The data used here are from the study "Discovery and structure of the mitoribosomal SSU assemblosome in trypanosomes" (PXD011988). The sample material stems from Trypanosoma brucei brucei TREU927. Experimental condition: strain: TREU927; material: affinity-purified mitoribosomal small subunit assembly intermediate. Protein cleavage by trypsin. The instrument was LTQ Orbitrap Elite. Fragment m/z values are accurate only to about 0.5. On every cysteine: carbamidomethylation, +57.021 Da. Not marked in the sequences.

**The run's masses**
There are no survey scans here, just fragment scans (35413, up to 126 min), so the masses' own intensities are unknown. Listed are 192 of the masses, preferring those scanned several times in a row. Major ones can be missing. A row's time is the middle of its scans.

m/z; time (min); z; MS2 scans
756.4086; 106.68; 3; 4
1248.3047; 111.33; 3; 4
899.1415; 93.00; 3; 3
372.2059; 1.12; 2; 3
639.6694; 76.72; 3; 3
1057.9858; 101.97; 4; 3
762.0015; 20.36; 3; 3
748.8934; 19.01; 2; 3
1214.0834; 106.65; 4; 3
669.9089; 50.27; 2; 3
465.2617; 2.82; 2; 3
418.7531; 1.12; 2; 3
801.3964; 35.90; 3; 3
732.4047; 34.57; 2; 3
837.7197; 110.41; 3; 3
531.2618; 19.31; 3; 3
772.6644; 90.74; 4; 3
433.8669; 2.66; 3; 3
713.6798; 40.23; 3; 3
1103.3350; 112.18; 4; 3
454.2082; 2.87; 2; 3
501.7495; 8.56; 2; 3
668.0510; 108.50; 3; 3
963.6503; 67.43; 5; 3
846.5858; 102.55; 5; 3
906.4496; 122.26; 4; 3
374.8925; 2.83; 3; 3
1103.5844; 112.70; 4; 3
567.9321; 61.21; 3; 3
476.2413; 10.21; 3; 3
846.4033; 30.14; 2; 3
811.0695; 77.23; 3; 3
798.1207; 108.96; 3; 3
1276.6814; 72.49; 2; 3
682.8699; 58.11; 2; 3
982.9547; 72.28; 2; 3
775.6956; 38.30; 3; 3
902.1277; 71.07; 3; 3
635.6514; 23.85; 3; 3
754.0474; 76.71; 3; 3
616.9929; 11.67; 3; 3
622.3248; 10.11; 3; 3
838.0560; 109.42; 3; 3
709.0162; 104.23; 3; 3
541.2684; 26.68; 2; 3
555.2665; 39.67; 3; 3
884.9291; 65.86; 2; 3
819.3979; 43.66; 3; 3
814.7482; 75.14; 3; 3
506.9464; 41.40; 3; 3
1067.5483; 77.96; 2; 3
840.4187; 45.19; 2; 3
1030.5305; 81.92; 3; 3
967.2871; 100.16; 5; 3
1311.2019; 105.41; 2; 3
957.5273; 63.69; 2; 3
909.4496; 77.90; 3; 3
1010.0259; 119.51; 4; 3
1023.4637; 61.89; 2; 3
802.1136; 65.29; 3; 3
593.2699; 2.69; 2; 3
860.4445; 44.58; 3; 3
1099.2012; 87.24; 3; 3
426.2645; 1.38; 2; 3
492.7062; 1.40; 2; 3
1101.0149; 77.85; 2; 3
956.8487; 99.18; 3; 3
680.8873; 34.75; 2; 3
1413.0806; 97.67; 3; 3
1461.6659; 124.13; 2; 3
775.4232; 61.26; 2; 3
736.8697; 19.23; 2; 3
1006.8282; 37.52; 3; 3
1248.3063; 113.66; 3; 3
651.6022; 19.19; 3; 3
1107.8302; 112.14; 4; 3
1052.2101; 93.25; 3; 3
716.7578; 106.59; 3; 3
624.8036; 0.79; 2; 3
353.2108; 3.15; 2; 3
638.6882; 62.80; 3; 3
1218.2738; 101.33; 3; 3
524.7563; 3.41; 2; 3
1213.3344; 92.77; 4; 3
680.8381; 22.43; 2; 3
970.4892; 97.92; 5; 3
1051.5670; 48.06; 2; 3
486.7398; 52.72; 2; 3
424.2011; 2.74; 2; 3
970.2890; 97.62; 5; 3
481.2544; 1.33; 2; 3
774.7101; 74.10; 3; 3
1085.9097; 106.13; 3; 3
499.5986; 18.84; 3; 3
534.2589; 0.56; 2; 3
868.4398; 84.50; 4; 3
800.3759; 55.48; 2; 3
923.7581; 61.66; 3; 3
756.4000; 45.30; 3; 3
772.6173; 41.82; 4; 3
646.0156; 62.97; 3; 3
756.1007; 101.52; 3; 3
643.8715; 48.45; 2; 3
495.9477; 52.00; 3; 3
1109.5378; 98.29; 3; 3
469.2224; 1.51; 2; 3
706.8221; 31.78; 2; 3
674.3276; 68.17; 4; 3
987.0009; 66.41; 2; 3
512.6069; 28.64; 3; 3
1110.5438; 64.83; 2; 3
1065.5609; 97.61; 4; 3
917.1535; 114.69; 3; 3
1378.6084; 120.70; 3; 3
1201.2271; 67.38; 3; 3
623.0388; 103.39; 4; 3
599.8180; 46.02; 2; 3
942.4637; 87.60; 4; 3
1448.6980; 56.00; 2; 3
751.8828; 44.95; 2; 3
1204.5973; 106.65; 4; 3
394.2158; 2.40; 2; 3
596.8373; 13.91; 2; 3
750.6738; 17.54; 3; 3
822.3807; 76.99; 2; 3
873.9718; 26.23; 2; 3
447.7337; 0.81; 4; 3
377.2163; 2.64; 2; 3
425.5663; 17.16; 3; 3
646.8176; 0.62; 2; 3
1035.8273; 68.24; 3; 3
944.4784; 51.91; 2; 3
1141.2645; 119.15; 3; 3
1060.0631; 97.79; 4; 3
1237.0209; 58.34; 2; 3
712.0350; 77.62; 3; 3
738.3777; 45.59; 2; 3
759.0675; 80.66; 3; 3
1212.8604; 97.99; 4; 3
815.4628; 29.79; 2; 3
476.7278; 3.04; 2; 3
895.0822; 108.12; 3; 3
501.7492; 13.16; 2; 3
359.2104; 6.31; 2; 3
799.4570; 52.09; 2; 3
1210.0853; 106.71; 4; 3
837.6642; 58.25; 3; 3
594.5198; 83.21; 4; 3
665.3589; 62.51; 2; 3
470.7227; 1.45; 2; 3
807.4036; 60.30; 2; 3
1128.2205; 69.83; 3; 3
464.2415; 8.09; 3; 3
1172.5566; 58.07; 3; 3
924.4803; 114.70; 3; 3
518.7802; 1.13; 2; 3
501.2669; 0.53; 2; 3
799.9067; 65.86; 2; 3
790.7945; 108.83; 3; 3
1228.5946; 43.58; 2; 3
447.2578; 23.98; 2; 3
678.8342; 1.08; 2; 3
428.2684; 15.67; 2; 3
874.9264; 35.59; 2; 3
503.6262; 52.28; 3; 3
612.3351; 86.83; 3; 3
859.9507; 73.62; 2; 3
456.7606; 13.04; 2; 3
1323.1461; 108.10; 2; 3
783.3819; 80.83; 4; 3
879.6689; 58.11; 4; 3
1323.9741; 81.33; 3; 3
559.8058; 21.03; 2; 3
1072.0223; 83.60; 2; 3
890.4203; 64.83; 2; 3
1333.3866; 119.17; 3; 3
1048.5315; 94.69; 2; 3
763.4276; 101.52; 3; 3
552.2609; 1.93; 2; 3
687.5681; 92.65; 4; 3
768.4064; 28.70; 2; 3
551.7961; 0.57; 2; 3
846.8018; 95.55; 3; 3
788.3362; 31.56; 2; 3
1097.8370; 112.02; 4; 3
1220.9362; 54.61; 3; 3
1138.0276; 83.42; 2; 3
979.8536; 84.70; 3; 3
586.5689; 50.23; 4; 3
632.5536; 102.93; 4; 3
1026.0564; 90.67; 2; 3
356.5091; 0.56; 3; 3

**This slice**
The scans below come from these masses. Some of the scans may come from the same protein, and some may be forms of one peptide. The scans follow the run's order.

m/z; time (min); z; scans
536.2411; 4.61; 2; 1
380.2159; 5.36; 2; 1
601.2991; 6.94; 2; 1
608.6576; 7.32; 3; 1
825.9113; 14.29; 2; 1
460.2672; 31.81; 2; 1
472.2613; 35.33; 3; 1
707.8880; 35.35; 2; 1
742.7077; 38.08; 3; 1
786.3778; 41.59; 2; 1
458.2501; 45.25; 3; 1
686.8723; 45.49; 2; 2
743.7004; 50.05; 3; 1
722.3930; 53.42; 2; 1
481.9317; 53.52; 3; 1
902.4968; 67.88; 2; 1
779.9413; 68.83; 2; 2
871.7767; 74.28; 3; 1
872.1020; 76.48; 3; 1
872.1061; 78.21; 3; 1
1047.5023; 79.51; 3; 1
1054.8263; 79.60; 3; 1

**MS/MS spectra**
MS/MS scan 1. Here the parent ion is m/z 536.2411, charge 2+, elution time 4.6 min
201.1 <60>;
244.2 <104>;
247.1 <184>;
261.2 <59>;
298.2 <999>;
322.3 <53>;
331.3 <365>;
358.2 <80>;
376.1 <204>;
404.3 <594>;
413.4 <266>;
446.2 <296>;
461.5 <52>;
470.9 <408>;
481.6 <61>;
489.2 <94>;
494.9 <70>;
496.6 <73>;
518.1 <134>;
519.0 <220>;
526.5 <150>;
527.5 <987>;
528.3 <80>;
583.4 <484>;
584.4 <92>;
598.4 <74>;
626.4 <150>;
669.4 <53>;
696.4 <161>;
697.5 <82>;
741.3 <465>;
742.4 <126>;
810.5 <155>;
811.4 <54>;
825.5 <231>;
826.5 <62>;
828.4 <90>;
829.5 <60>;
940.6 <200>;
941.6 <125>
Proposed peptides:
1) MDELHDSPK - 0.99
Source protein: Mitochondrial glycoprotein (Tb11.02.1150, Q386E5)
Assignments:
201.1 <60> ?;
244.2 <104> y2;
247.1 <184> b2;
261.2 <59> ?;
298.2 <999> ?;
322.3 <53> ?;
331.3 <365> y3;
358.2 <80> b3-H2O;
376.1 <204> b3;
404.3 <594> y7-H2O++;
413.4 <266> y7++;
446.2 <296> y4;
461.5 <52> ?;
470.9 <408> y8++;
481.6 <61> ?;
489.2 <94> b4;
494.9 <70> ?;
496.6 <73> ?;
518.1 <134> ?;
519.0 <220> ?;
526.5 <150> ?;
527.5 <987> prec-H2O++;
528.3 <80> ?;
583.4 <484> y5;
584.4 <92> y5 13C;
598.4 <74> a5;
626.4 <150> b5;
669.4 <53> ?;
696.4 <161> y6;
697.5 <82> y6 13C;
741.3 <465> b6;
742.4 <126> b6 13C;
810.5 <155> ?;
811.4 <54> ?;
825.5 <231> y7;
826.5 <62> y7 13C;
828.4 <90> b7;
829.5 <60> b7 13C;
940.6 <200> y8;
941.6 <125> y8 13C

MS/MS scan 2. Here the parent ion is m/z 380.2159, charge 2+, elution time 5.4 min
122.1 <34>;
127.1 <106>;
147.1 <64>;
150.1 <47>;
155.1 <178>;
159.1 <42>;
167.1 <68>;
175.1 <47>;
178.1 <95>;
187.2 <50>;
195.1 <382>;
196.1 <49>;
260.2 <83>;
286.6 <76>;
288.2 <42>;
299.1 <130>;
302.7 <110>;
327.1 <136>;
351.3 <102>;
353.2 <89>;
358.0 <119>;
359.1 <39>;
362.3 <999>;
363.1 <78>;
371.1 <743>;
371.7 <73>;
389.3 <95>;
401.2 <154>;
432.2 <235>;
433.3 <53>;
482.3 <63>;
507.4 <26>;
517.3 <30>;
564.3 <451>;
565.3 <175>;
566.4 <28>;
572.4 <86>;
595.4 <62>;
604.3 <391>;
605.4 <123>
Proposed peptides:
1) EIDAALK - 0.35
Source protein: Glyceraldehyde-3-phosphate dehydrogenase, glycosomal (P22512), if the peptide is right
Assignments:
122.1 <34> ?;
127.1 <106> ?;
147.1 <64> y1;
150.1 <47> ?;
155.1 <178> ?;
159.1 <42> ?;
167.1 <68> ?;
175.1 <47> ?;
178.1 <95> ?;
187.2 <50> ?;
195.1 <382> ?;
196.1 <49> ?;
260.2 <83> y2;
286.6 <76> ?;
288.2 <42> ?;
299.1 <130> ?;
302.7 <110> ?;
327.1 <136> ?;
351.3 <102> ?;
353.2 <89> ?;
358.0 <119> b3;
359.1 <39> b3 13C;
362.3 <999> ?;
363.1 <78> ?;
371.1 <743> prec-H2O++;
371.7 <73> ?;
389.3 <95> ?;
401.2 <154> a4;
432.2 <235> ?;
433.3 <53> ?;
482.3 <63> b5-H2O;
507.4 <26> ?;
517.3 <30> y5;
564.3 <451> ?;
565.3 <175> ?;
566.4 <28> ?;
572.4 <86> ?;
595.4 <62> b6-H2O;
604.3 <391> ?;
605.4 <123> ?

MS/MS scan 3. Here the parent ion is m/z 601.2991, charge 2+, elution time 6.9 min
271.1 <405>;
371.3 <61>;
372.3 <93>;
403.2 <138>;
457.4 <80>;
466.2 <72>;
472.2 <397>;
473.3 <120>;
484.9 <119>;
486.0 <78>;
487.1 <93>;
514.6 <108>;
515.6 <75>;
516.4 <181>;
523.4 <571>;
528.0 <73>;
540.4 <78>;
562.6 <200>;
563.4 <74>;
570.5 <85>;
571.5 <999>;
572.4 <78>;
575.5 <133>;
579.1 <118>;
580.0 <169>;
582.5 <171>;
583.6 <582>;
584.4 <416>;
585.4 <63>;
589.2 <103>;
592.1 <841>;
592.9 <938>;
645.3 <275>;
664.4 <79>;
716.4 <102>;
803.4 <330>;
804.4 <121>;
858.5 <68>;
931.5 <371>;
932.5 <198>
Proposed peptides:
1) NGVQSAELNNR - 0.99
Source protein: Mitochondrial glycoprotein (Tb11.02.1150, Q386E5)
Assignments:
271.1 <405> b3;
371.3 <61> a4;
372.3 <93> ?;
403.2 <138> y3;
457.4 <80> ?;
466.2 <72> y8++;
472.2 <397> ?;
473.3 <120> ?;
484.9 <119> ?;
486.0 <78> ?;
487.1 <93> ?;
514.6 <108> ?;
515.6 <75> ?;
516.4 <181> y4;
523.4 <571> ?;
528.0 <73> ?;
540.4 <78> ?;
562.6 <200> ?;
563.4 <74> ?;
570.5 <85> ?;
571.5 <999> ?;
572.4 <78> ?;
575.5 <133> ?;
579.1 <118> ?;
580.0 <169> ?;
582.5 <171> ?;
583.6 <582> ?;
584.4 <416> ?;
585.4 <63> ?;
589.2 <103> ?;
592.1 <841> prec-H2O++;
592.9 <938> ?;
645.3 <275> y5;
664.4 <79> ?;
716.4 <102> y6;
803.4 <330> y7;
804.4 <121> y7 13C;
858.5 <68> ?;
931.5 <371> y8;
932.5 <198> y8 13C

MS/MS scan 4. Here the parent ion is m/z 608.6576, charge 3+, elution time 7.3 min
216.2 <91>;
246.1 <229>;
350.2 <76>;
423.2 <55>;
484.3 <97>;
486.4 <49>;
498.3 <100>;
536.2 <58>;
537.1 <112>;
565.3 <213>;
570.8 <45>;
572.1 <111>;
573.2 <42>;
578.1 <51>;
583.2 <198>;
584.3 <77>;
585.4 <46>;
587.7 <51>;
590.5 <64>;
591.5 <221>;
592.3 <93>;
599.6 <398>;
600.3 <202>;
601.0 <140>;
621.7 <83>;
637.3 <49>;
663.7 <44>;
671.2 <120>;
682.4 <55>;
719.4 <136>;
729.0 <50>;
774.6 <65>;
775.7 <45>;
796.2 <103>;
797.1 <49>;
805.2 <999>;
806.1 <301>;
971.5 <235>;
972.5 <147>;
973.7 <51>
Proposed peptides:
1) SKPSVAKDDTLVVN(deam)GHR - 0.70
Source protein: Glyceraldehyde-3-phosphate dehydrogenase, glycosomal (P22512), if the peptide is right
Assignments:
216.2 <91> b2;
246.1 <229> ?;
350.2 <76> ?;
423.2 <55> ?;
484.3 <97> y4;
486.4 <49> ?;
498.3 <100> ?;
536.2 <58> ?;
537.1 <112> y15+++;
565.3 <213> y5-H2O;
570.8 <45> ?;
572.1 <111> b11++;
573.2 <42> ?;
578.1 <51> ?;
583.2 <198> y5;
584.3 <77> y5 13C;
585.4 <46> ?;
587.7 <51> ?;
590.5 <64> ?;
591.5 <221> ?;
592.3 <93> ?;
599.6 <398> ?;
600.3 <202> ?;
601.0 <140> ?;
621.7 <83> b12++;
637.3 <49> ?;
663.7 <44> y12++;
671.2 <120> b13++;
682.4 <55> y6;
719.4 <136> b14-H2O++;
729.0 <50> ?;
774.6 <65> ?;
775.7 <45> ?;
796.2 <103> ?;
797.1 <49> ?;
805.2 <999> y15++;
806.1 <301> ?;
971.5 <235> ?;
972.5 <147> ?;
973.7 <51> ?

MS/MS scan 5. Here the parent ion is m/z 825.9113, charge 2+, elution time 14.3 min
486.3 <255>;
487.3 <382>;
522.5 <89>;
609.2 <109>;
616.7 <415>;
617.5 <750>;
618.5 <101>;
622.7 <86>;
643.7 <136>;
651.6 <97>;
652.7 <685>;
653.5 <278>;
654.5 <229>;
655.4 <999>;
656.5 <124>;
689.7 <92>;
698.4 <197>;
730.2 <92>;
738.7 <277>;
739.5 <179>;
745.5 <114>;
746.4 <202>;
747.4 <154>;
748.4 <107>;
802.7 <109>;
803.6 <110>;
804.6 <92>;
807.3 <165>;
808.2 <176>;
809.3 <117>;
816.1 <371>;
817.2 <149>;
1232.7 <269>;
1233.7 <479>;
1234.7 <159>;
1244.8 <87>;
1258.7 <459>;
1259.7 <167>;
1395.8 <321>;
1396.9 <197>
Proposed peptides:
1) VRHPSGSNYFVMTR - 0.90
Source protein: Mitochondrial glycoprotein (Tb11.02.1150, Q386E5)
Assignments:
486.3 <255> ?;
487.3 <382> ?;
522.5 <89> ?;
609.2 <109> ?;
616.7 <415> ?;
617.5 <750> b6-NH3;
618.5 <101> b6-NH3 13C;
622.7 <86> ?;
643.7 <136> ?;
651.6 <97> ?;
652.7 <685> ?;
653.5 <278> ?;
654.5 <229> ?;
655.4 <999> ?;
656.5 <124> ?;
689.7 <92> ?;
698.4 <197> y12++;
730.2 <92> ?;
738.7 <277> ?;
739.5 <179> ?;
745.5 <114> ?;
746.4 <202> ?;
747.4 <154> ?;
748.4 <107> ?;
802.7 <109> ?;
803.6 <110> ?;
804.6 <92> ?;
807.3 <165> ?;
808.2 <176> ?;
809.3 <117> ?;
816.1 <371> ?;
817.2 <149> ?;
1232.7 <269> ?;
1233.7 <479> ?;
1234.7 <159> ?;
1244.8 <87> b11;
1258.7 <459> y11;
1259.7 <167> y11 13C;
1395.8 <321> y12;
1396.9 <197> y12 13C

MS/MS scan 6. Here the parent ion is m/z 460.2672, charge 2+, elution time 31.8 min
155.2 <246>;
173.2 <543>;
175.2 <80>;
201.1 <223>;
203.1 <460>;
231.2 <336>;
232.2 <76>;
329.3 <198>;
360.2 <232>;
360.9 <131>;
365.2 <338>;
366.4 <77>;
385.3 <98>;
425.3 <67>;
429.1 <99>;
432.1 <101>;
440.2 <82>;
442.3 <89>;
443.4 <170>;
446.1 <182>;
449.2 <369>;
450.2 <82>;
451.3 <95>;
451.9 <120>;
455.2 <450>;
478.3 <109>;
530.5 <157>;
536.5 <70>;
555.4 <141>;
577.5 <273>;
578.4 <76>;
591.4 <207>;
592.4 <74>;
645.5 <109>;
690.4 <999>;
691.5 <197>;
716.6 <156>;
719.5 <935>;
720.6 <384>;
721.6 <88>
Proposed peptides:
1) SIQLLSMK - 0.99
Source protein: Mitochondrial glycoprotein (Tb11.02.1150, Q386E5)
Assignments:
155.2 <246> ?;
173.2 <543> a2;
175.2 <80> ?;
201.1 <223> b2;
203.1 <460> ?;
231.2 <336> ?;
232.2 <76> ?;
329.3 <198> b3;
360.2 <232> y6++;
360.9 <131> ?;
365.2 <338> y3;
366.4 <77> y3 13C;
385.3 <98> ?;
425.3 <67> b4-NH3;
429.1 <99> ?;
432.1 <101> ?;
440.2 <82> ?;
442.3 <89> b4;
443.4 <170> ?;
446.1 <182> ?;
449.2 <369> ?;
450.2 <82> ?;
451.3 <95> prec-H2O++;
451.9 <120> ?;
455.2 <450> ?;
478.3 <109> y4;
530.5 <157> ?;
536.5 <70> ?;
555.4 <141> b5;
577.5 <273> ?;
578.4 <76> ?;
591.4 <207> y5;
592.4 <74> y5 13C;
645.5 <109> ?;
690.4 <999> ?;
691.5 <197> ?;
716.6 <156> ?;
719.5 <935> y6;
720.6 <384> y6 13C;
721.6 <88> ?

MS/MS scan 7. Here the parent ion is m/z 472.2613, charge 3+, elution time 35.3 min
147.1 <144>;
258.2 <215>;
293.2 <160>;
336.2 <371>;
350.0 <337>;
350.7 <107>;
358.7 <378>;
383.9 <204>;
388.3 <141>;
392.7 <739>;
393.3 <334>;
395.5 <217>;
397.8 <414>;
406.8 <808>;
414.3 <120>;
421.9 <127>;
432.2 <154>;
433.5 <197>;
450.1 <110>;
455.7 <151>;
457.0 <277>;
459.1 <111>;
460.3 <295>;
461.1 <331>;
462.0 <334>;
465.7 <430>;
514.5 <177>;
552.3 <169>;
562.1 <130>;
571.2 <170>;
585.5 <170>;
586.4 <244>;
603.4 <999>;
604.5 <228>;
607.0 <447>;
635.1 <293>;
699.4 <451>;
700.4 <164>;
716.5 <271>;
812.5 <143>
Proposed peptides:
1) SVHDIFLQSLQK - 0.99
Source protein: Mitochondrial glycoprotein (Tb11.02.1150, Q386E5)
Assignments:
147.1 <144> y1;
258.2 <215> y2-NH3;
293.2 <160> ?;
336.2 <371> ?;
350.0 <337> b6++ or y6-H2O++;
350.7 <107> ?;
358.7 <378> y6++;
383.9 <204> ?;
388.3 <141> y3;
392.7 <739> ?;
393.3 <334> ?;
395.5 <217> ?;
397.8 <414> b7-H2O++;
406.8 <808> b7++;
414.3 <120> ?;
421.9 <127> ?;
432.2 <154> y7++;
433.5 <197> ?;
450.1 <110> ?;
455.7 <151> ?;
457.0 <277> ?;
459.1 <111> ?;
460.3 <295> ?;
461.1 <331> ?;
462.0 <334> b8-H2O++;
465.7 <430> ?;
514.5 <177> b9++;
552.3 <169> b5;
562.1 <130> ?;
571.2 <170> b10++;
585.5 <170> ?;
586.4 <244> y5-NH3;
603.4 <999> y5;
604.5 <228> y5 13C;
607.0 <447> ?;
635.1 <293> b11++;
699.4 <451> b6;
700.4 <164> b6 13C;
716.5 <271> y6;
812.5 <143> b7

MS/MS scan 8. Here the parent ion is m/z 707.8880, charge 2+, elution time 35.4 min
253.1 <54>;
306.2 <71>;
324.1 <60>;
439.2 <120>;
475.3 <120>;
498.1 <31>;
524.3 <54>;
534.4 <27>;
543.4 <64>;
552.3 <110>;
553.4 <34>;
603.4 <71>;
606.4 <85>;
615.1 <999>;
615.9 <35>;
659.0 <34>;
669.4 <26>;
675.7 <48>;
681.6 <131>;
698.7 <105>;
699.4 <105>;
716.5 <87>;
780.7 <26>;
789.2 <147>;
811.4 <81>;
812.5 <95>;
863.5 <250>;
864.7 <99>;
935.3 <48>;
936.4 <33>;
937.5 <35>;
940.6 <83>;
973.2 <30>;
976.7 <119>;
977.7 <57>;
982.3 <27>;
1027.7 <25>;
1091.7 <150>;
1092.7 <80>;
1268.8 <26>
Same neutral mass as scan 7, in a different charge state and at about the same time. Recurring here: scan 7's b5, b7, y5 and y6.
Proposed peptides:
1) SVHDIFLQSLQK - 0.99
Source protein: Mitochondrial glycoprotein (Tb11.02.1150, Q386E5)
Assignments:
253.1 <54> ?;
306.2 <71> b3-H2O;
324.1 <60> b3;
439.2 <120> b4;
475.3 <120> y4;
498.1 <31> ?;
524.3 <54> a5;
534.4 <27> b5-H2O;
543.4 <64> ?;
552.3 <110> b5;
553.4 <34> b5 13C;
603.4 <71> y5;
606.4 <85> ?;
615.1 <999> y10++;
615.9 <35> ?;
659.0 <34> ?;
669.4 <26> ?;
675.7 <48> ?;
681.6 <131> ?;
698.7 <105> ?;
699.4 <105> ?;
716.5 <87> y6;
780.7 <26> ?;
789.2 <147> ?;
811.4 <81> ?;
812.5 <95> b7;
863.5 <250> y7;
864.7 <99> y7 13C;
935.3 <48> ?;
936.4 <33> ?;
937.5 <35> ?;
940.6 <83> b8;
973.2 <30> ?;
976.7 <119> y8;
977.7 <57> y8 13C;
982.3 <27> ?;
1027.7 <25> b9;
1091.7 <150> y9;
1092.7 <80> y9 13C;
1268.8 <26> b11

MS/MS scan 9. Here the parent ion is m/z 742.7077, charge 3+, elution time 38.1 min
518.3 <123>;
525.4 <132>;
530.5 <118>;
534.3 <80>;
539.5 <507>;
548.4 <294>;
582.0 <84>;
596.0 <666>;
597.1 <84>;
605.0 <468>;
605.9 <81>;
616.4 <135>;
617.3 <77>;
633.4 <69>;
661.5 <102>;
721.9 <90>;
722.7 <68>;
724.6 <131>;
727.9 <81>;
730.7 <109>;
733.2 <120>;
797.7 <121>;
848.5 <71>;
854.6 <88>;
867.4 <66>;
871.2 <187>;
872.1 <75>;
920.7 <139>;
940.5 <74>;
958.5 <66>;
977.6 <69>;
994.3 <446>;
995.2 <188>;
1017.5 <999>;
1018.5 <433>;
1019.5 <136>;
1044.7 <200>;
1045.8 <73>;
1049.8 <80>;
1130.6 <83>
Proposed peptides: unidentified

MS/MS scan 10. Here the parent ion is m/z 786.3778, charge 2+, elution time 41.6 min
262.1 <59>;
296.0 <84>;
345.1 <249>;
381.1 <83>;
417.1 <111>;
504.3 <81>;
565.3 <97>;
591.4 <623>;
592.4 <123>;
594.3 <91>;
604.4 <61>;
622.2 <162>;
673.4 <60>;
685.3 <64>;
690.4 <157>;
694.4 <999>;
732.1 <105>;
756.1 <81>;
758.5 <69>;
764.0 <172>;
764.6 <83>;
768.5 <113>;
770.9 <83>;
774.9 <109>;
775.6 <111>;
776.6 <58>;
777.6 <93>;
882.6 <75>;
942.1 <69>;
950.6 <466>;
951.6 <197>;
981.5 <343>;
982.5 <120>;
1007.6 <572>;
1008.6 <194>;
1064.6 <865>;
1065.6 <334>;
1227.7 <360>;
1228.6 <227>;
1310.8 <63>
Proposed peptides:
1) ALCYGGPYVSELSR - 0.99
Source protein: Mitochondrial glycoprotein (Tb11.02.1150, Q386E5)
Assignments:
262.1 <59> y2;
296.0 <84> ?;
345.1 <249> b3;
381.1 <83> ?;
417.1 <111> ?;
504.3 <81> y4;
565.3 <97> b5;
591.4 <623> y5;
592.4 <123> y5 13C;
594.3 <91> a6;
604.4 <61> b6-H2O;
622.2 <162> b6;
673.4 <60> y6-NH3;
685.3 <64> y12-H2O++;
690.4 <157> y6;
694.4 <999> y12++;
732.1 <105> ?;
756.1 <81> ?;
758.5 <69> ?;
764.0 <172> ?;
764.6 <83> ?;
768.5 <113> ?;
770.9 <83> ?;
774.9 <109> ?;
775.6 <111> ?;
776.6 <58> ?;
777.6 <93> prec-H2O++;
882.6 <75> b8;
942.1 <69> ?;
950.6 <466> y8;
951.6 <197> y8 13C;
981.5 <343> b9;
982.5 <120> b9 13C;
1007.6 <572> y9;
1008.6 <194> y9 13C;
1064.6 <865> y10;
1065.6 <334> y10 13C;
1227.7 <360> y11;
1228.6 <227> y11 13C;
1310.8 <63> b12

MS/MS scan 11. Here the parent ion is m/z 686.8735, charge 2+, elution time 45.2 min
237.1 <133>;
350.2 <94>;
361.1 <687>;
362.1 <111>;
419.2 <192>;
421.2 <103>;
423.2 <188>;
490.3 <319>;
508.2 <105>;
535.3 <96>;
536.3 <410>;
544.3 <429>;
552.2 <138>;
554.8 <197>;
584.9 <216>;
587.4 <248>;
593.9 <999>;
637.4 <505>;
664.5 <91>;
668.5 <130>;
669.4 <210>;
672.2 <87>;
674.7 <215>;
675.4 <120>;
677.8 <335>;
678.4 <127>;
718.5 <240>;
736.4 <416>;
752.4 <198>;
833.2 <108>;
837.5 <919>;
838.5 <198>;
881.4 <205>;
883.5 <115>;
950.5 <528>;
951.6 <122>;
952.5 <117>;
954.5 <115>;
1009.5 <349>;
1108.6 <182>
Proposed peptides:
1) ADVHLTVFAPFR - 0.99
Source protein: Mitochondrial glycoprotein (Tb11.02.1150, Q386E5)
Assignments:
237.1 <133> ?;
350.2 <94> ?;
361.1 <687> ?;
362.1 <111> ?;
419.2 <192> y3;
421.2 <103> ?;
423.2 <188> b4;
490.3 <319> y4;
508.2 <105> a5;
535.3 <96> ?;
536.3 <410> b5;
544.3 <429> y9++;
552.2 <138> ?;
554.8 <197> ?;
584.9 <216> ?;
587.4 <248> ?;
593.9 <999> y10++;
637.4 <505> y5 or b6;
664.5 <91> ?;
668.5 <130> ?;
669.4 <210> ?;
672.2 <87> ?;
674.7 <215> ?;
675.4 <120> ?;
677.8 <335> prec-H2O++;
678.4 <127> ?;
718.5 <240> ?;
736.4 <416> y6;
752.4 <198> ?;
833.2 <108> ?;
837.5 <919> y7;
838.5 <198> y7 13C;
881.4 <205> ?;
883.5 <115> b8;
950.5 <528> y8;
951.6 <122> y8 13C;
952.5 <117> ?;
954.5 <115> b9;
1009.5 <349> ?;
1108.6 <182> ?

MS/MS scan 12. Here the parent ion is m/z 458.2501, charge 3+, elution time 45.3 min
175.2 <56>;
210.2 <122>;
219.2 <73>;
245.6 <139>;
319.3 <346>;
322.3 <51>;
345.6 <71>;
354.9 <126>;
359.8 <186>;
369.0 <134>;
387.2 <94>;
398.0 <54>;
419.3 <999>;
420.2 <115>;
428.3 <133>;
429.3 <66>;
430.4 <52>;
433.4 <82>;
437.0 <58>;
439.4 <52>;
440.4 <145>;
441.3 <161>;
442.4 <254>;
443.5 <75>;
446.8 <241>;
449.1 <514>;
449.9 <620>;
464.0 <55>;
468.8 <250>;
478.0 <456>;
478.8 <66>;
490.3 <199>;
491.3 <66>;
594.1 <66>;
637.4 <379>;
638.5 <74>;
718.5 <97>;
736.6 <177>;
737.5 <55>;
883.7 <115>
Same neutral mass as scan 11, at another charge and at about the same time. The peaks in common include that scan's b8, y3, y4 and y10++.
Proposed peptides:
1) ADVHLTVFAPFR - 0.99
Source protein: Mitochondrial glycoprotein (Tb11.02.1150, Q386E5)
Assignments:
175.2 <56> y1;
210.2 <122> y3++;
219.2 <73> ?;
245.6 <139> ?;
319.3 <346> b6++;
322.3 <51> y2;
345.6 <71> ?;
354.9 <126> ?;
359.8 <186> b7-H2O++ or y6-H2O++;
369.0 <134> y6++ or b7++;
387.2 <94> ?;
398.0 <54> ?;
419.3 <999> y3;
420.2 <115> y3 13C;
428.3 <133> ?;
429.3 <66> ?;
430.4 <52> ?;
433.4 <82> b8-H2O++;
437.0 <58> ?;
439.4 <52> ?;
440.4 <145> ?;
441.3 <161> ?;
442.4 <254> b8++;
443.5 <75> ?;
446.8 <241> ?;
449.1 <514> ?;
449.9 <620> ?;
464.0 <55> ?;
468.8 <250> b9-H2O++;
478.0 <456> b9++;
478.8 <66> ?;
490.3 <199> y4;
491.3 <66> y4 13C;
594.1 <66> y10++;
637.4 <379> y5 or b6;
638.5 <74> ?;
718.5 <97> b7-H2O;
736.6 <177> y6 or b7;
737.5 <55> ?;
883.7 <115> b8

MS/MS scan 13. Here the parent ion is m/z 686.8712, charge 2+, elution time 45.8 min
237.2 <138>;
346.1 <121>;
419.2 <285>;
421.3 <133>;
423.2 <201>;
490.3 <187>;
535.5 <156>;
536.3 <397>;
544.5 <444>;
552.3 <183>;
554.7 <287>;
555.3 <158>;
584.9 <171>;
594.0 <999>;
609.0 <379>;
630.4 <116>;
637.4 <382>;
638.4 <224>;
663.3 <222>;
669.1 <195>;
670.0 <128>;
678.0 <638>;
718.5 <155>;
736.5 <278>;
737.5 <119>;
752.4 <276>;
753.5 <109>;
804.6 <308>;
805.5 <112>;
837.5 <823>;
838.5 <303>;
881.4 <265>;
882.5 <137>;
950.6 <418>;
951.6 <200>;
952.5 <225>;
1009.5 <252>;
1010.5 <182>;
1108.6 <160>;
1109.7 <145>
The same precursor as scan 11. Shared peaks include scan 11's b4, b5, y4, y7, y8, y9++ and y10++.
Proposed peptides:
1) ADVHLTVFAPFR - 0.99
Source protein: Mitochondrial glycoprotein (Tb11.02.1150, Q386E5)
Assignments:
237.2 <138> ?;
346.1 <121> ?;
419.2 <285> y3 or y7++;
421.3 <133> ?;
423.2 <201> b4;
490.3 <187> y4;
535.5 <156> y9-H2O++;
536.3 <397> b5;
544.5 <444> y9++;
552.3 <183> ?;
554.7 <287> ?;
555.3 <158> ?;
584.9 <171> ?;
594.0 <999> y10++;
609.0 <379> ?;
630.4 <116> ?;
637.4 <382> y5 or b6;
638.4 <224> ?;
663.3 <222> ?;
669.1 <195> ?;
670.0 <128> ?;
678.0 <638> prec-H2O++;
718.5 <155> ?;
736.5 <278> y6 or b7;
737.5 <119> ?;
752.4 <276> ?;
753.5 <109> ?;
804.6 <308> ?;
805.5 <112> ?;
837.5 <823> y7;
838.5 <303> y7 13C;
881.4 <265> ?;
882.5 <137> ?;
950.6 <418> y8;
951.6 <200> y8 13C;
952.5 <225> ?;
1009.5 <252> ?;
1010.5 <182> ?;
1108.6 <160> ?;
1109.7 <145> ?

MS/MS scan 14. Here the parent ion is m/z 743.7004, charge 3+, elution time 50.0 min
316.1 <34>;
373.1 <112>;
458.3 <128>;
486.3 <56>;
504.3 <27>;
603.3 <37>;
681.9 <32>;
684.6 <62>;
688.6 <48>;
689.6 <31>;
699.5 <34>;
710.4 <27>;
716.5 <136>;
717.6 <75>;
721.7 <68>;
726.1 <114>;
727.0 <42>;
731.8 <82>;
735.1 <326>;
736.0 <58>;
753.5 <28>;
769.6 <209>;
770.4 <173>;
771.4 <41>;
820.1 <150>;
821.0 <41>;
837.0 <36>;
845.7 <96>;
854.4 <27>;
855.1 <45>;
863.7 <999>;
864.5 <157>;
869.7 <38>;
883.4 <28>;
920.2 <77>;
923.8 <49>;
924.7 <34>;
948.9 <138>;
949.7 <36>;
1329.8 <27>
Proposed peptides:
1) EGFGISTGLMTTVHSYTATQK - 0.90
Source protein: Glyceraldehyde-3-phosphate dehydrogenase, glycosomal (P22512)
Assignments:
316.1 <34> b3-H2O;
373.1 <112> b4-H2O;
458.3 <128> ?;
486.3 <56> b5-H2O;
504.3 <27> b5;
603.3 <37> ?;
681.9 <32> y19+++;
684.6 <62> y12++;
688.6 <48> ?;
689.6 <31> ?;
699.5 <34> ?;
710.4 <27> ?;
716.5 <136> b14++;
717.6 <75> ?;
721.7 <68> ?;
726.1 <114> ?;
727.0 <42> ?;
731.8 <82> y13-H2O++;
735.1 <326> ?;
736.0 <58> ?;
753.5 <28> ?;
769.6 <209> y14++;
770.4 <173> ?;
771.4 <41> ?;
820.1 <150> y15++;
821.0 <41> ?;
837.0 <36> ?;
845.7 <96> ?;
854.4 <27> y16-H2O++;
855.1 <45> ?;
863.7 <999> y16++;
864.5 <157> ?;
869.7 <38> ?;
883.4 <28> ?;
920.2 <77> y17++;
923.8 <49> ?;
924.7 <34> ?;
948.9 <138> y18++;
949.7 <36> ?;
1329.8 <27> ?

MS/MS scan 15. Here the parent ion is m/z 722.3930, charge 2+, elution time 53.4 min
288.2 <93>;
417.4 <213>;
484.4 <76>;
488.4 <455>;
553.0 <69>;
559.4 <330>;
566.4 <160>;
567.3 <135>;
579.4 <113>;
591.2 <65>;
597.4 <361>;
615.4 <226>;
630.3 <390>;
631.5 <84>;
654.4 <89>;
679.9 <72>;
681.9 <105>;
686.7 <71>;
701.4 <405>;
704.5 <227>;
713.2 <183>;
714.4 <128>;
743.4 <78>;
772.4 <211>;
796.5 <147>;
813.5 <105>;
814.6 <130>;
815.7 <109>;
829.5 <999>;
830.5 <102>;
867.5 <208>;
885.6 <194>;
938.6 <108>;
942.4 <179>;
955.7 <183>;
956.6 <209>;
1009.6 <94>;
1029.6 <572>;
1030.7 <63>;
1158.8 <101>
Proposed peptides:
1) TIAESLGAAAAAELR - 0.99
Source protein: Mitochondrial glycoprotein (Tb11.02.1150, Q386E5)
Assignments:
288.2 <93> y2;
417.4 <213> y3;
484.4 <76> b5-H2O;
488.4 <455> y4;
553.0 <69> ?;
559.4 <330> y5;
566.4 <160> ?;
567.3 <135> ?;
579.4 <113> ?;
591.2 <65> ?;
597.4 <361> b6-H2O;
615.4 <226> b6;
630.3 <390> y6;
631.5 <84> y6 13C;
654.4 <89> b7-H2O;
679.9 <72> ?;
681.9 <105> ?;
686.7 <71> ?;
701.4 <405> y7;
704.5 <227> ?;
713.2 <183> ?;
714.4 <128> ?;
743.4 <78> b8;
772.4 <211> y8;
796.5 <147> b9-H2O;
813.5 <105> ?;
814.6 <130> b9;
815.7 <109> ?;
829.5 <999> y9;
830.5 <102> y9 13C;
867.5 <208> b10-H2O;
885.6 <194> b10;
938.6 <108> b11-H2O;
942.4 <179> ?;
955.7 <183> ?;
956.6 <209> b11;
1009.6 <94> b12-H2O;
1029.6 <572> y11;
1030.7 <63> y11 13C;
1158.8 <101> y12

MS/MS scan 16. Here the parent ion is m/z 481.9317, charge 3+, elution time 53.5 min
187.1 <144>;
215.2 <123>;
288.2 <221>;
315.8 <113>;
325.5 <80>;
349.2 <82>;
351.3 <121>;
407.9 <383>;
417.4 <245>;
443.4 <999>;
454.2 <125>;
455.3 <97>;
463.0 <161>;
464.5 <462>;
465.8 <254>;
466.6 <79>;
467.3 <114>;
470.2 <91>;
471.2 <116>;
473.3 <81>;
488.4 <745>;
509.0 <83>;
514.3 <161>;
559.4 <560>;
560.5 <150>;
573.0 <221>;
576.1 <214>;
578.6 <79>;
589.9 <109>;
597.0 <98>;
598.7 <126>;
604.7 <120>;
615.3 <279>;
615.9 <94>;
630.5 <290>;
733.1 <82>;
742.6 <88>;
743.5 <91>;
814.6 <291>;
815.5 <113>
The same neutral mass as scan 15, in a different charge state and at about the same time. Recurring here: scan 15's b8, b9, y2, y3, y4, y5 and y6.
Proposed peptides:
1) TIAESLGAAAAAELR - 0.99
Source protein: Mitochondrial glycoprotein (Tb11.02.1150, Q386E5)
Assignments:
187.1 <144> ?;
215.2 <123> b2;
288.2 <221> y2;
315.8 <113> y6++;
325.5 <80> ?;
349.2 <82> ?;
351.3 <121> y7++;
407.9 <383> b9++;
417.4 <245> y3;
443.4 <999> b10++;
454.2 <125> ?;
455.3 <97> ?;
463.0 <161> y10-H2O++;
464.5 <462> ?;
465.8 <254> ?;
466.6 <79> ?;
467.3 <114> ?;
470.2 <91> ?;
471.2 <116> ?;
473.3 <81> ?;
488.4 <745> y4;
509.0 <83> ?;
514.3 <161> b12++;
559.4 <560> y5;
560.5 <150> y5 13C;
573.0 <221> ?;
576.1 <214> ?;
578.6 <79> b13++;
589.9 <109> ?;
597.0 <98> ?;
598.7 <126> ?;
604.7 <120> ?;
615.3 <279> y13++ or b6;
615.9 <94> ?;
630.5 <290> y6;
733.1 <82> ?;
742.6 <88> ?;
743.5 <91> b8;
814.6 <291> b9;
815.5 <113> b9 13C

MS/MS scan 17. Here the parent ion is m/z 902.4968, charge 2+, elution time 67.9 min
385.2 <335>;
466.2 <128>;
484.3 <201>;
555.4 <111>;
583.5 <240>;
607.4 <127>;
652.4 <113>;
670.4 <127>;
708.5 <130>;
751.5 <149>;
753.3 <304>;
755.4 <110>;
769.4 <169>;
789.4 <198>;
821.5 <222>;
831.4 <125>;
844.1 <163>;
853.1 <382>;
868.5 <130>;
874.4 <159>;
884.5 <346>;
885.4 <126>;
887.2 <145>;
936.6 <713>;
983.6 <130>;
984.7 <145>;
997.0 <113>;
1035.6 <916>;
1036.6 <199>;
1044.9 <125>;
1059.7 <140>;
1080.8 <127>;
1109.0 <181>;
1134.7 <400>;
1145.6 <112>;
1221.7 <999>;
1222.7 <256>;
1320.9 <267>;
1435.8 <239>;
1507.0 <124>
Proposed peptides:
1) VPTADVSVVDLTFIATR - 0.99
Source protein: Glyceraldehyde-3-phosphate dehydrogenase, glycosomal (P22512)
Assignments:
385.2 <335> ?;
466.2 <128> b5-H2O;
484.3 <201> b5;
555.4 <111> a6;
583.5 <240> b6;
607.4 <127> y5;
652.4 <113> b7-H2O;
670.4 <127> b7;
708.5 <130> y6;
751.5 <149> b8-H2O;
753.3 <304> ?;
755.4 <110> ?;
769.4 <169> b8;
789.4 <198> ?;
821.5 <222> y7;
831.4 <125> ?;
844.1 <163> y16-H2O++;
853.1 <382> y16++;
868.5 <130> b9;
874.4 <159> ?;
884.5 <346> ?;
885.4 <126> ?;
887.2 <145> ?;
936.6 <713> y8;
983.6 <130> b10;
984.7 <145> ?;
997.0 <113> ?;
1035.6 <916> y9;
1036.6 <199> y9 13C;
1044.9 <125> ?;
1059.7 <140> ?;
1080.8 <127> ?;
1109.0 <181> ?;
1134.7 <400> y10;
1145.6 <112> ?;
1221.7 <999> y11;
1222.7 <256> y11 13C;
1320.9 <267> y12;
1435.8 <239> y13;
1507.0 <124> y14

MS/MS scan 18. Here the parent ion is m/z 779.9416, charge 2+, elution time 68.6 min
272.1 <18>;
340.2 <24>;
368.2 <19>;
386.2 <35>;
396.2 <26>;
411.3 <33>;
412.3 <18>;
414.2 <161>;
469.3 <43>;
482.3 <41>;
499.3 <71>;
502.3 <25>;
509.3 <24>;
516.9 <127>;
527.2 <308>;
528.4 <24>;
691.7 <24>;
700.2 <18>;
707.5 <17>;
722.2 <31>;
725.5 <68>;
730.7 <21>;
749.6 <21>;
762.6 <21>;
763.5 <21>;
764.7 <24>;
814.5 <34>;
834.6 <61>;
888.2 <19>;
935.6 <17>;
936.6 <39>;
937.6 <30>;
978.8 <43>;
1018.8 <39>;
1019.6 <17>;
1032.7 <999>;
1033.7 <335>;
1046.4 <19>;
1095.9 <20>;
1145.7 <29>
Proposed peptides:
1) DGVAAIPPLPPLGWR - 0.90
Source protein: Mitochondrial glycoprotein (Tb11.02.1150, Q386E5)
Assignments:
272.1 <18> ?;
340.2 <24> ?;
368.2 <19> ?;
386.2 <35> a5;
396.2 <26> b5-H2O;
411.3 <33> ?;
412.3 <18> ?;
414.2 <161> b5;
469.3 <43> ?;
482.3 <41> ?;
499.3 <71> a6;
502.3 <25> ?;
509.3 <24> b6-H2O;
516.9 <127> y9++;
527.2 <308> b6;
528.4 <24> b6 13C;
691.7 <24> ?;
700.2 <18> ?;
707.5 <17> ?;
722.2 <31> ?;
725.5 <68> y6;
730.7 <21> ?;
749.6 <21> ?;
762.6 <21> ?;
763.5 <21> ?;
764.7 <24> ?;
814.5 <34> ?;
834.6 <61> b9;
888.2 <19> ?;
935.6 <17> y8;
936.6 <39> ?;
937.6 <30> ?;
978.8 <43> ?;
1018.8 <39> ?;
1019.6 <17> ?;
1032.7 <999> y9;
1033.7 <335> y9 13C;
1046.4 <19> ?;
1095.9 <20> ?;
1145.7 <29> y10

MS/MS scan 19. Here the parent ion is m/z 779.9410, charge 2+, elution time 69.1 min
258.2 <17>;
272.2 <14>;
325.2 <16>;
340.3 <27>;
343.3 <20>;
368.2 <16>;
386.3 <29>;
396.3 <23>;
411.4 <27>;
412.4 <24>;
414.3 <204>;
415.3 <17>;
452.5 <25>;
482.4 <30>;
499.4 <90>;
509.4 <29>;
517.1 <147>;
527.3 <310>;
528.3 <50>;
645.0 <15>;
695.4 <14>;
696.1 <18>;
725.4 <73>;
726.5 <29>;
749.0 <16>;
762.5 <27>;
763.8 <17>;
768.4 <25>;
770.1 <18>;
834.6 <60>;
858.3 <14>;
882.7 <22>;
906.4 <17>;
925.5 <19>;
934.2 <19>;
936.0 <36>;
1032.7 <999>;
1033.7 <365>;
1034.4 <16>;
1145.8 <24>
The same precursor as scan 18. Shared peaks include scan 18's b5, b6, b9, y6, y9, y9++ and y10.
Proposed peptides:
1) DGVAAIPPLPPLGWR - 0.90
Source protein: Mitochondrial glycoprotein (Tb11.02.1150, Q386E5)
Assignments:
258.2 <17> ?;
272.2 <14> b3;
325.2 <16> ?;
340.3 <27> ?;
343.3 <20> ?;
368.2 <16> ?;
386.3 <29> a5;
396.3 <23> b5-H2O;
411.4 <27> ?;
412.4 <24> ?;
414.3 <204> b5;
415.3 <17> b5 13C;
452.5 <25> ?;
482.4 <30> ?;
499.4 <90> a6;
509.4 <29> b6-H2O;
517.1 <147> y9++;
527.3 <310> b6;
528.3 <50> b6 13C;
645.0 <15> ?;
695.4 <14> ?;
696.1 <18> ?;
725.4 <73> y6;
726.5 <29> y6 13C;
749.0 <16> ?;
762.5 <27> ?;
763.8 <17> ?;
768.4 <25> ?;
770.1 <18> ?;
834.6 <60> b9;
858.3 <14> ?;
882.7 <22> ?;
906.4 <17> ?;
925.5 <19> ?;
934.2 <19> ?;
936.0 <36> ?;
1032.7 <999> y9;
1033.7 <365> y9 13C;
1034.4 <16> ?;
1145.8 <24> y10

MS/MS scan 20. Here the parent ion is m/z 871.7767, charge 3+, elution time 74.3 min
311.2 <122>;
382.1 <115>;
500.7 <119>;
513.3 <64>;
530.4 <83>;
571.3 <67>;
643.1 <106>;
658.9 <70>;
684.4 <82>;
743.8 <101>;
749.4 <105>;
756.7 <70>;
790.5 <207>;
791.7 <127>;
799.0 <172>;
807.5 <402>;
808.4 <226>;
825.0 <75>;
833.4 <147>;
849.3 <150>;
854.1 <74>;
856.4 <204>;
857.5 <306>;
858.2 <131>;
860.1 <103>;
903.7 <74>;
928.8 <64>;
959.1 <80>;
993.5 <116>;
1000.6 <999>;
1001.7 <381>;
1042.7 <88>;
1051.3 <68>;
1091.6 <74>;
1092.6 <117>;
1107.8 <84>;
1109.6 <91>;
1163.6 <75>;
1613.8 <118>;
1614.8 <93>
Proposed peptides:
1) EAQALVEHACFGNGEPLFLELLR - 0.90
Source protein: Mitochondrial glycoprotein (Tb11.02.1150, Q386E5)
Assignments:
311.2 <122> b3-H2O;
382.1 <115> b4-H2O;
500.7 <119> y8++;
513.3 <64> b5;
530.4 <83> y4;
571.3 <67> ?;
643.1 <106> ?;
658.9 <70> ?;
684.4 <82> ?;
743.8 <101> ?;
749.4 <105> ?;
756.7 <70> ?;
790.5 <207> y6;
791.7 <127> y6 13C;
799.0 <172> ?;
807.5 <402> b15++;
808.4 <226> ?;
825.0 <75> ?;
833.4 <147> ?;
849.3 <150> ?;
854.1 <74> ?;
856.4 <204> ?;
857.5 <306> ?;
858.2 <131> ?;
860.1 <103> ?;
903.7 <74> ?;
928.8 <64> ?;
959.1 <80> ?;
993.5 <116> ?;
1000.6 <999> y8;
1001.7 <381> ?;
1042.7 <88> b19++;
1051.3 <68> y18++;
1091.6 <74> b10-H2O;
1092.6 <117> b10-NH3;
1107.8 <84> y19++;
1109.6 <91> b10;
1163.6 <75> b21++;
1613.8 <118> b15;
1614.8 <93> b15 13C

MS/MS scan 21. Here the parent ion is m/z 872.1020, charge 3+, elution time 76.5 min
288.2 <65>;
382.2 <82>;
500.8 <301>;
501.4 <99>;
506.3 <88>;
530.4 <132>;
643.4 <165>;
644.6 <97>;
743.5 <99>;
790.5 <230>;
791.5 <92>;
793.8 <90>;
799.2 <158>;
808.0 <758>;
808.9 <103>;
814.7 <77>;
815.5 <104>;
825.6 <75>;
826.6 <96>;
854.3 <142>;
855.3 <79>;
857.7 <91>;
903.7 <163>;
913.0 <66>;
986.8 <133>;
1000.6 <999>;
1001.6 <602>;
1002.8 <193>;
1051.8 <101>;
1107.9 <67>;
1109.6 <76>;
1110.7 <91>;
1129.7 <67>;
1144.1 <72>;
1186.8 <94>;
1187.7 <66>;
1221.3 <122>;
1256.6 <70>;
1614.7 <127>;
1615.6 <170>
Against scan 20, this peptide measures about 0.98 Da heavier. Recurring here: that scan's b10, b15++, y4, y6, y8, y8++ and y18++.
Proposed peptides:
1) EAQALVEHACFGN(deam)GEPLFLELLR - 0.90
Source protein: Mitochondrial glycoprotein (Tb11.02.1150, Q386E5)
Assignments:
288.2 <65> y2;
382.2 <82> b4-H2O;
500.8 <301> y8++;
501.4 <99> ?;
506.3 <88> ?;
530.4 <132> y4;
643.4 <165> y5;
644.6 <97> ?;
743.5 <99> b14++;
790.5 <230> y6;
791.5 <92> y6 13C;
793.8 <90> ?;
799.2 <158> ?;
808.0 <758> b15++;
808.9 <103> ?;
814.7 <77> ?;
815.5 <104> ?;
825.6 <75> ?;
826.6 <96> ?;
854.3 <142> ?;
855.3 <79> ?;
857.7 <91> ?;
903.7 <163> y7;
913.0 <66> b17++;
986.8 <133> b18++;
1000.6 <999> y8;
1001.6 <602> y8 13C;
1002.8 <193> ?;
1051.8 <101> y18++;
1107.9 <67> b20++;
1109.6 <76> b10;
1110.7 <91> ?;
1129.7 <67> y9;
1144.1 <72> ?;
1186.8 <94> y10;
1187.7 <66> y10 13C;
1221.3 <122> ?;
1256.6 <70> b11;
1614.7 <127> b15;
1615.6 <170> ?

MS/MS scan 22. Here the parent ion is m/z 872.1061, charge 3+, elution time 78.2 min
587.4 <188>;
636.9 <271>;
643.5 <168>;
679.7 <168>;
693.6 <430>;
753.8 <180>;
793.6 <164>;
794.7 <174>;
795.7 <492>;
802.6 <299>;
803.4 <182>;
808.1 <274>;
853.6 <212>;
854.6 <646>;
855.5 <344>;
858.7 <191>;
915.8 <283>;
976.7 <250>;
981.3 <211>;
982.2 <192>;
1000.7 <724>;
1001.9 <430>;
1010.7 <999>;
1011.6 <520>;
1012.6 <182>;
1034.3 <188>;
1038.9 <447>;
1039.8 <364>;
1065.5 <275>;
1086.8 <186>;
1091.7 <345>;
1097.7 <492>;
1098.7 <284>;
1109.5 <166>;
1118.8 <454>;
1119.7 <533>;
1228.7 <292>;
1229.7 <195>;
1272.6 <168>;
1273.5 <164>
Proposed peptides:
1) EAQALVEHACFGN(deam)GEPLFLELLR - 0.35
Source protein: Mitochondrial glycoprotein (Tb11.02.1150, Q386E5), if the peptide is right
Assignments:
587.4 <188> ?;
636.9 <271> ?;
643.5 <168> y5;
679.7 <168> y12++;
693.6 <430> ?;
753.8 <180> y13++;
793.6 <164> ?;
794.7 <174> ?;
795.7 <492> ?;
802.6 <299> ?;
803.4 <182> ?;
808.1 <274> b15++;
853.6 <212> ?;
854.6 <646> ?;
855.5 <344> ?;
858.7 <191> ?;
915.8 <283> ?;
976.7 <250> ?;
981.3 <211> ?;
982.2 <192> ?;
1000.7 <724> y8;
1001.9 <430> y8 13C;
1010.7 <999> ?;
1011.6 <520> ?;
1012.6 <182> ?;
1034.3 <188> ?;
1038.9 <447> ?;
1039.8 <364> ?;
1065.5 <275> ?;
1086.8 <186> ?;
1091.7 <345> ?;
1097.7 <492> ?;
1098.7 <284> ?;
1109.5 <166> b10;
1118.8 <454> ?;
1119.7 <533> ?;
1228.7 <292> ?;
1229.7 <195> ?;
1272.6 <168> ?;
1273.5 <164> ?

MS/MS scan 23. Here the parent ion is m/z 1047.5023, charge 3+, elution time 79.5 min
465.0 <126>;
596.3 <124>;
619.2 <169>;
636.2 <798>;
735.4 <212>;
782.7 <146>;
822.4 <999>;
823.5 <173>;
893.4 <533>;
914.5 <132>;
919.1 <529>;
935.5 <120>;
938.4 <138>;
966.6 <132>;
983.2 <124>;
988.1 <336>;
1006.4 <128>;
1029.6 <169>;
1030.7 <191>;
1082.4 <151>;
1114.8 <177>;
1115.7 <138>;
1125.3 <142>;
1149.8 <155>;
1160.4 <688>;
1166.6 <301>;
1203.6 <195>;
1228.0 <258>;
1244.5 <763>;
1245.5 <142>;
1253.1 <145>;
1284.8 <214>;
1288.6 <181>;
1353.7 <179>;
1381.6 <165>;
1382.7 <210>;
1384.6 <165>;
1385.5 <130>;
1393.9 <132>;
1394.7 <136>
Proposed peptides:
1) LLQPLSCTPQDGALSMYVCLASVNSEMR - 0.90
Source protein: Mitochondrial glycoprotein (Tb11.02.1150, Q386E5)
Assignments:
465.0 <126> ?;
596.3 <124> ?;
619.2 <169> y5-NH3;
636.2 <798> y5;
735.4 <212> y6;
782.7 <146> b15-H2O++;
822.4 <999> y7;
823.5 <173> y7 13C;
893.4 <533> y8;
914.5 <132> ?;
919.1 <529> ?;
935.5 <120> y17-H2O++;
938.4 <138> b17++;
966.6 <132> ?;
983.2 <124> ?;
988.1 <336> b18++;
1006.4 <128> y9;
1029.6 <169> ?;
1030.7 <191> ?;
1082.4 <151> ?;
1114.8 <177> y20++;
1115.7 <138> ?;
1125.3 <142> ?;
1149.8 <155> ?;
1160.4 <688> b21++;
1166.6 <301> y10;
1203.6 <195> b22++;
1228.0 <258> ?;
1244.5 <763> ?;
1245.5 <142> ?;
1253.1 <145> b23++;
1284.8 <214> ?;
1288.6 <181> y23++;
1353.7 <179> b25++ or a13;
1381.6 <165> b13;
1382.7 <210> ?;
1384.6 <165> y25-H2O++;
1385.5 <130> ?;
1393.9 <132> y25++;
1394.7 <136> ?

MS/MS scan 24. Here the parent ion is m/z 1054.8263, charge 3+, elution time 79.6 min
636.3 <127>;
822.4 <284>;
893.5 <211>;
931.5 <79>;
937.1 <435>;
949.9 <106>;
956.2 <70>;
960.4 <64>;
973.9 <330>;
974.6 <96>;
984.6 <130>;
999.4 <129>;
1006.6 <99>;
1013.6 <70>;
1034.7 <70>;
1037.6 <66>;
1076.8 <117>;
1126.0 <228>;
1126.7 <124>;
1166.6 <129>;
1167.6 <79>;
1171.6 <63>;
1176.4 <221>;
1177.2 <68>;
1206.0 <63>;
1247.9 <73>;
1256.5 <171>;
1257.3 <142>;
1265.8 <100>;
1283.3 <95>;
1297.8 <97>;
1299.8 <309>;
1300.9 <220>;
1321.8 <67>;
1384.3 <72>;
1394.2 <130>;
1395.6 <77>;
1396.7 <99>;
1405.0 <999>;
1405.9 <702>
Proposed peptides:
1) LLQPLSCTPQDGALSMYVCLASVNSEMR and a sodium ion in place of a proton (+21.982 Da), position not fixed by the fragments - 0.40
Source protein: Mitochondrial glycoprotein (Tb11.02.1150, Q386E5), if the peptide is right
Assignments:
636.3 <127> y5;
822.4 <284> y7;
893.5 <211> y8;
931.5 <79> ?;
937.1 <435> ?;
949.9 <106> b17++;
956.2 <70> ?;
960.4 <64> ?;
973.9 <330> ?;
974.6 <96> ?;
984.6 <130> ?;
999.4 <129> b18++;
1006.6 <99> y9;
1013.6 <70> ?;
1034.7 <70> ?;
1037.6 <66> ?;
1076.8 <117> ?;
1126.0 <228> y20++;
1126.7 <124> b20-H2O++;
1166.6 <129> y10;
1167.6 <79> y10 13C;
1171.6 <63> ?;
1176.4 <221> y21++;
1177.2 <68> ?;
1206.0 <63> ?;
1247.9 <73> ?;
1256.5 <171> y22++;
1257.3 <142> ?;
1265.8 <100> y11;
1283.3 <95> ?;
1297.8 <97> ?;
1299.8 <309> y23++;
1300.9 <220> ?;
1321.8 <67> ?;
1384.3 <72> ?;
1394.2 <130> ?;
1395.6 <77> ?;
1396.7 <99> ?;
1405.0 <999> y25++;
1405.9 <702> ?

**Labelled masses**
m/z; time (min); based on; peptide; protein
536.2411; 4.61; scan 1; MDELHDSPK; Mitochondrial glycoprotein (Q386E5)
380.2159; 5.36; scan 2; EIDAALK (only a guess); Glyceraldehyde-3-phosphate dehydrogenase, glycosomal (P22512), if the peptide is right
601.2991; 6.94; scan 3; NGVQSAELNNR; Mitochondrial glycoprotein (Q386E5)
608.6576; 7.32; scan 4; SKPSVAKDDTLVVN(deam)GHR (uncertain); Glyceraldehyde-3-phosphate dehydrogenase, glycosomal (P22512), if the peptide is right
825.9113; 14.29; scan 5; VRHPSGSNYFVMTR; Mitochondrial glycoprotein (Q386E5)
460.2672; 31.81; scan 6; SIQLLSMK; Mitochondrial glycoprotein (Q386E5)
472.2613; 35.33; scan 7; SVHDIFLQSLQK; Mitochondrial glycoprotein (Q386E5)
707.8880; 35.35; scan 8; SVHDIFLQSLQK; Mitochondrial glycoprotein (Q386E5)
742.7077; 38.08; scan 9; unassigned; -
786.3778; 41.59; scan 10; ALCYGGPYVSELSR; Mitochondrial glycoprotein (Q386E5)
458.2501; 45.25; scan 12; ADVHLTVFAPFR; Mitochondrial glycoprotein (Q386E5)
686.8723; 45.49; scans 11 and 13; ADVHLTVFAPFR; Mitochondrial glycoprotein (Q386E5)
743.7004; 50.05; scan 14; EGFGISTGLMTTVHSYTATQK; Glyceraldehyde-3-phosphate dehydrogenase, glycosomal (P22512)
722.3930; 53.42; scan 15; TIAESLGAAAAAELR; Mitochondrial glycoprotein (Q386E5)
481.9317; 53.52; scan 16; TIAESLGAAAAAELR; Mitochondrial glycoprotein (Q386E5)
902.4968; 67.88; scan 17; VPTADVSVVDLTFIATR; Glyceraldehyde-3-phosphate dehydrogenase, glycosomal (P22512)
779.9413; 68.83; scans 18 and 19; DGVAAIPPLPPLGWR; Mitochondrial glycoprotein (Q386E5)
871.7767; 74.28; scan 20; EAQALVEHACFGNGEPLFLELLR; Mitochondrial glycoprotein (Q386E5)
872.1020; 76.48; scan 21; EAQALVEHACFGN(deam)GEPLFLELLR; Mitochondrial glycoprotein (Q386E5)
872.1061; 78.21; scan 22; EAQALVEHACFGN(deam)GEPLFLELLR (only a guess); Mitochondrial glycoprotein (Q386E5), if the peptide is right
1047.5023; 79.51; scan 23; LLQPLSCTPQDGALSMYVCLASVNSEMR; Mitochondrial glycoprotein (Q386E5)
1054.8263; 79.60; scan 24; LLQPLSCTPQDGALSMYVCLASVNSEMR, carrying a sodium ion in place of a proton (+21.982 Da) at an undetermined site (only a guess); Mitochondrial glycoprotein (Q386E5), if the peptide is right

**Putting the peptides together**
- Scans 1, 3, 5, 6, 7, 8, 10, 11, 12, 13, 15, 16, 18, 19, 20, 21 and 23: 11 peptides of Mitochondrial glycoprotein (Tb11.02.1150, Q386E5). These scans cover residues 71-85, 94-122, 126-136, 140-151, 206-214, 218-229, 265-292, 295-325 and 390-403 of its 457 residues. Scans 22 and 24 may belong here too.
- Scans 14 and 17: 2 peptides of Glyceraldehyde-3-phosphate dehydrogenase, glycosomal (P22512). These scans cover residues 181-201 and 250-266 of its 359 residues. Scans 2 and 4 may belong here too.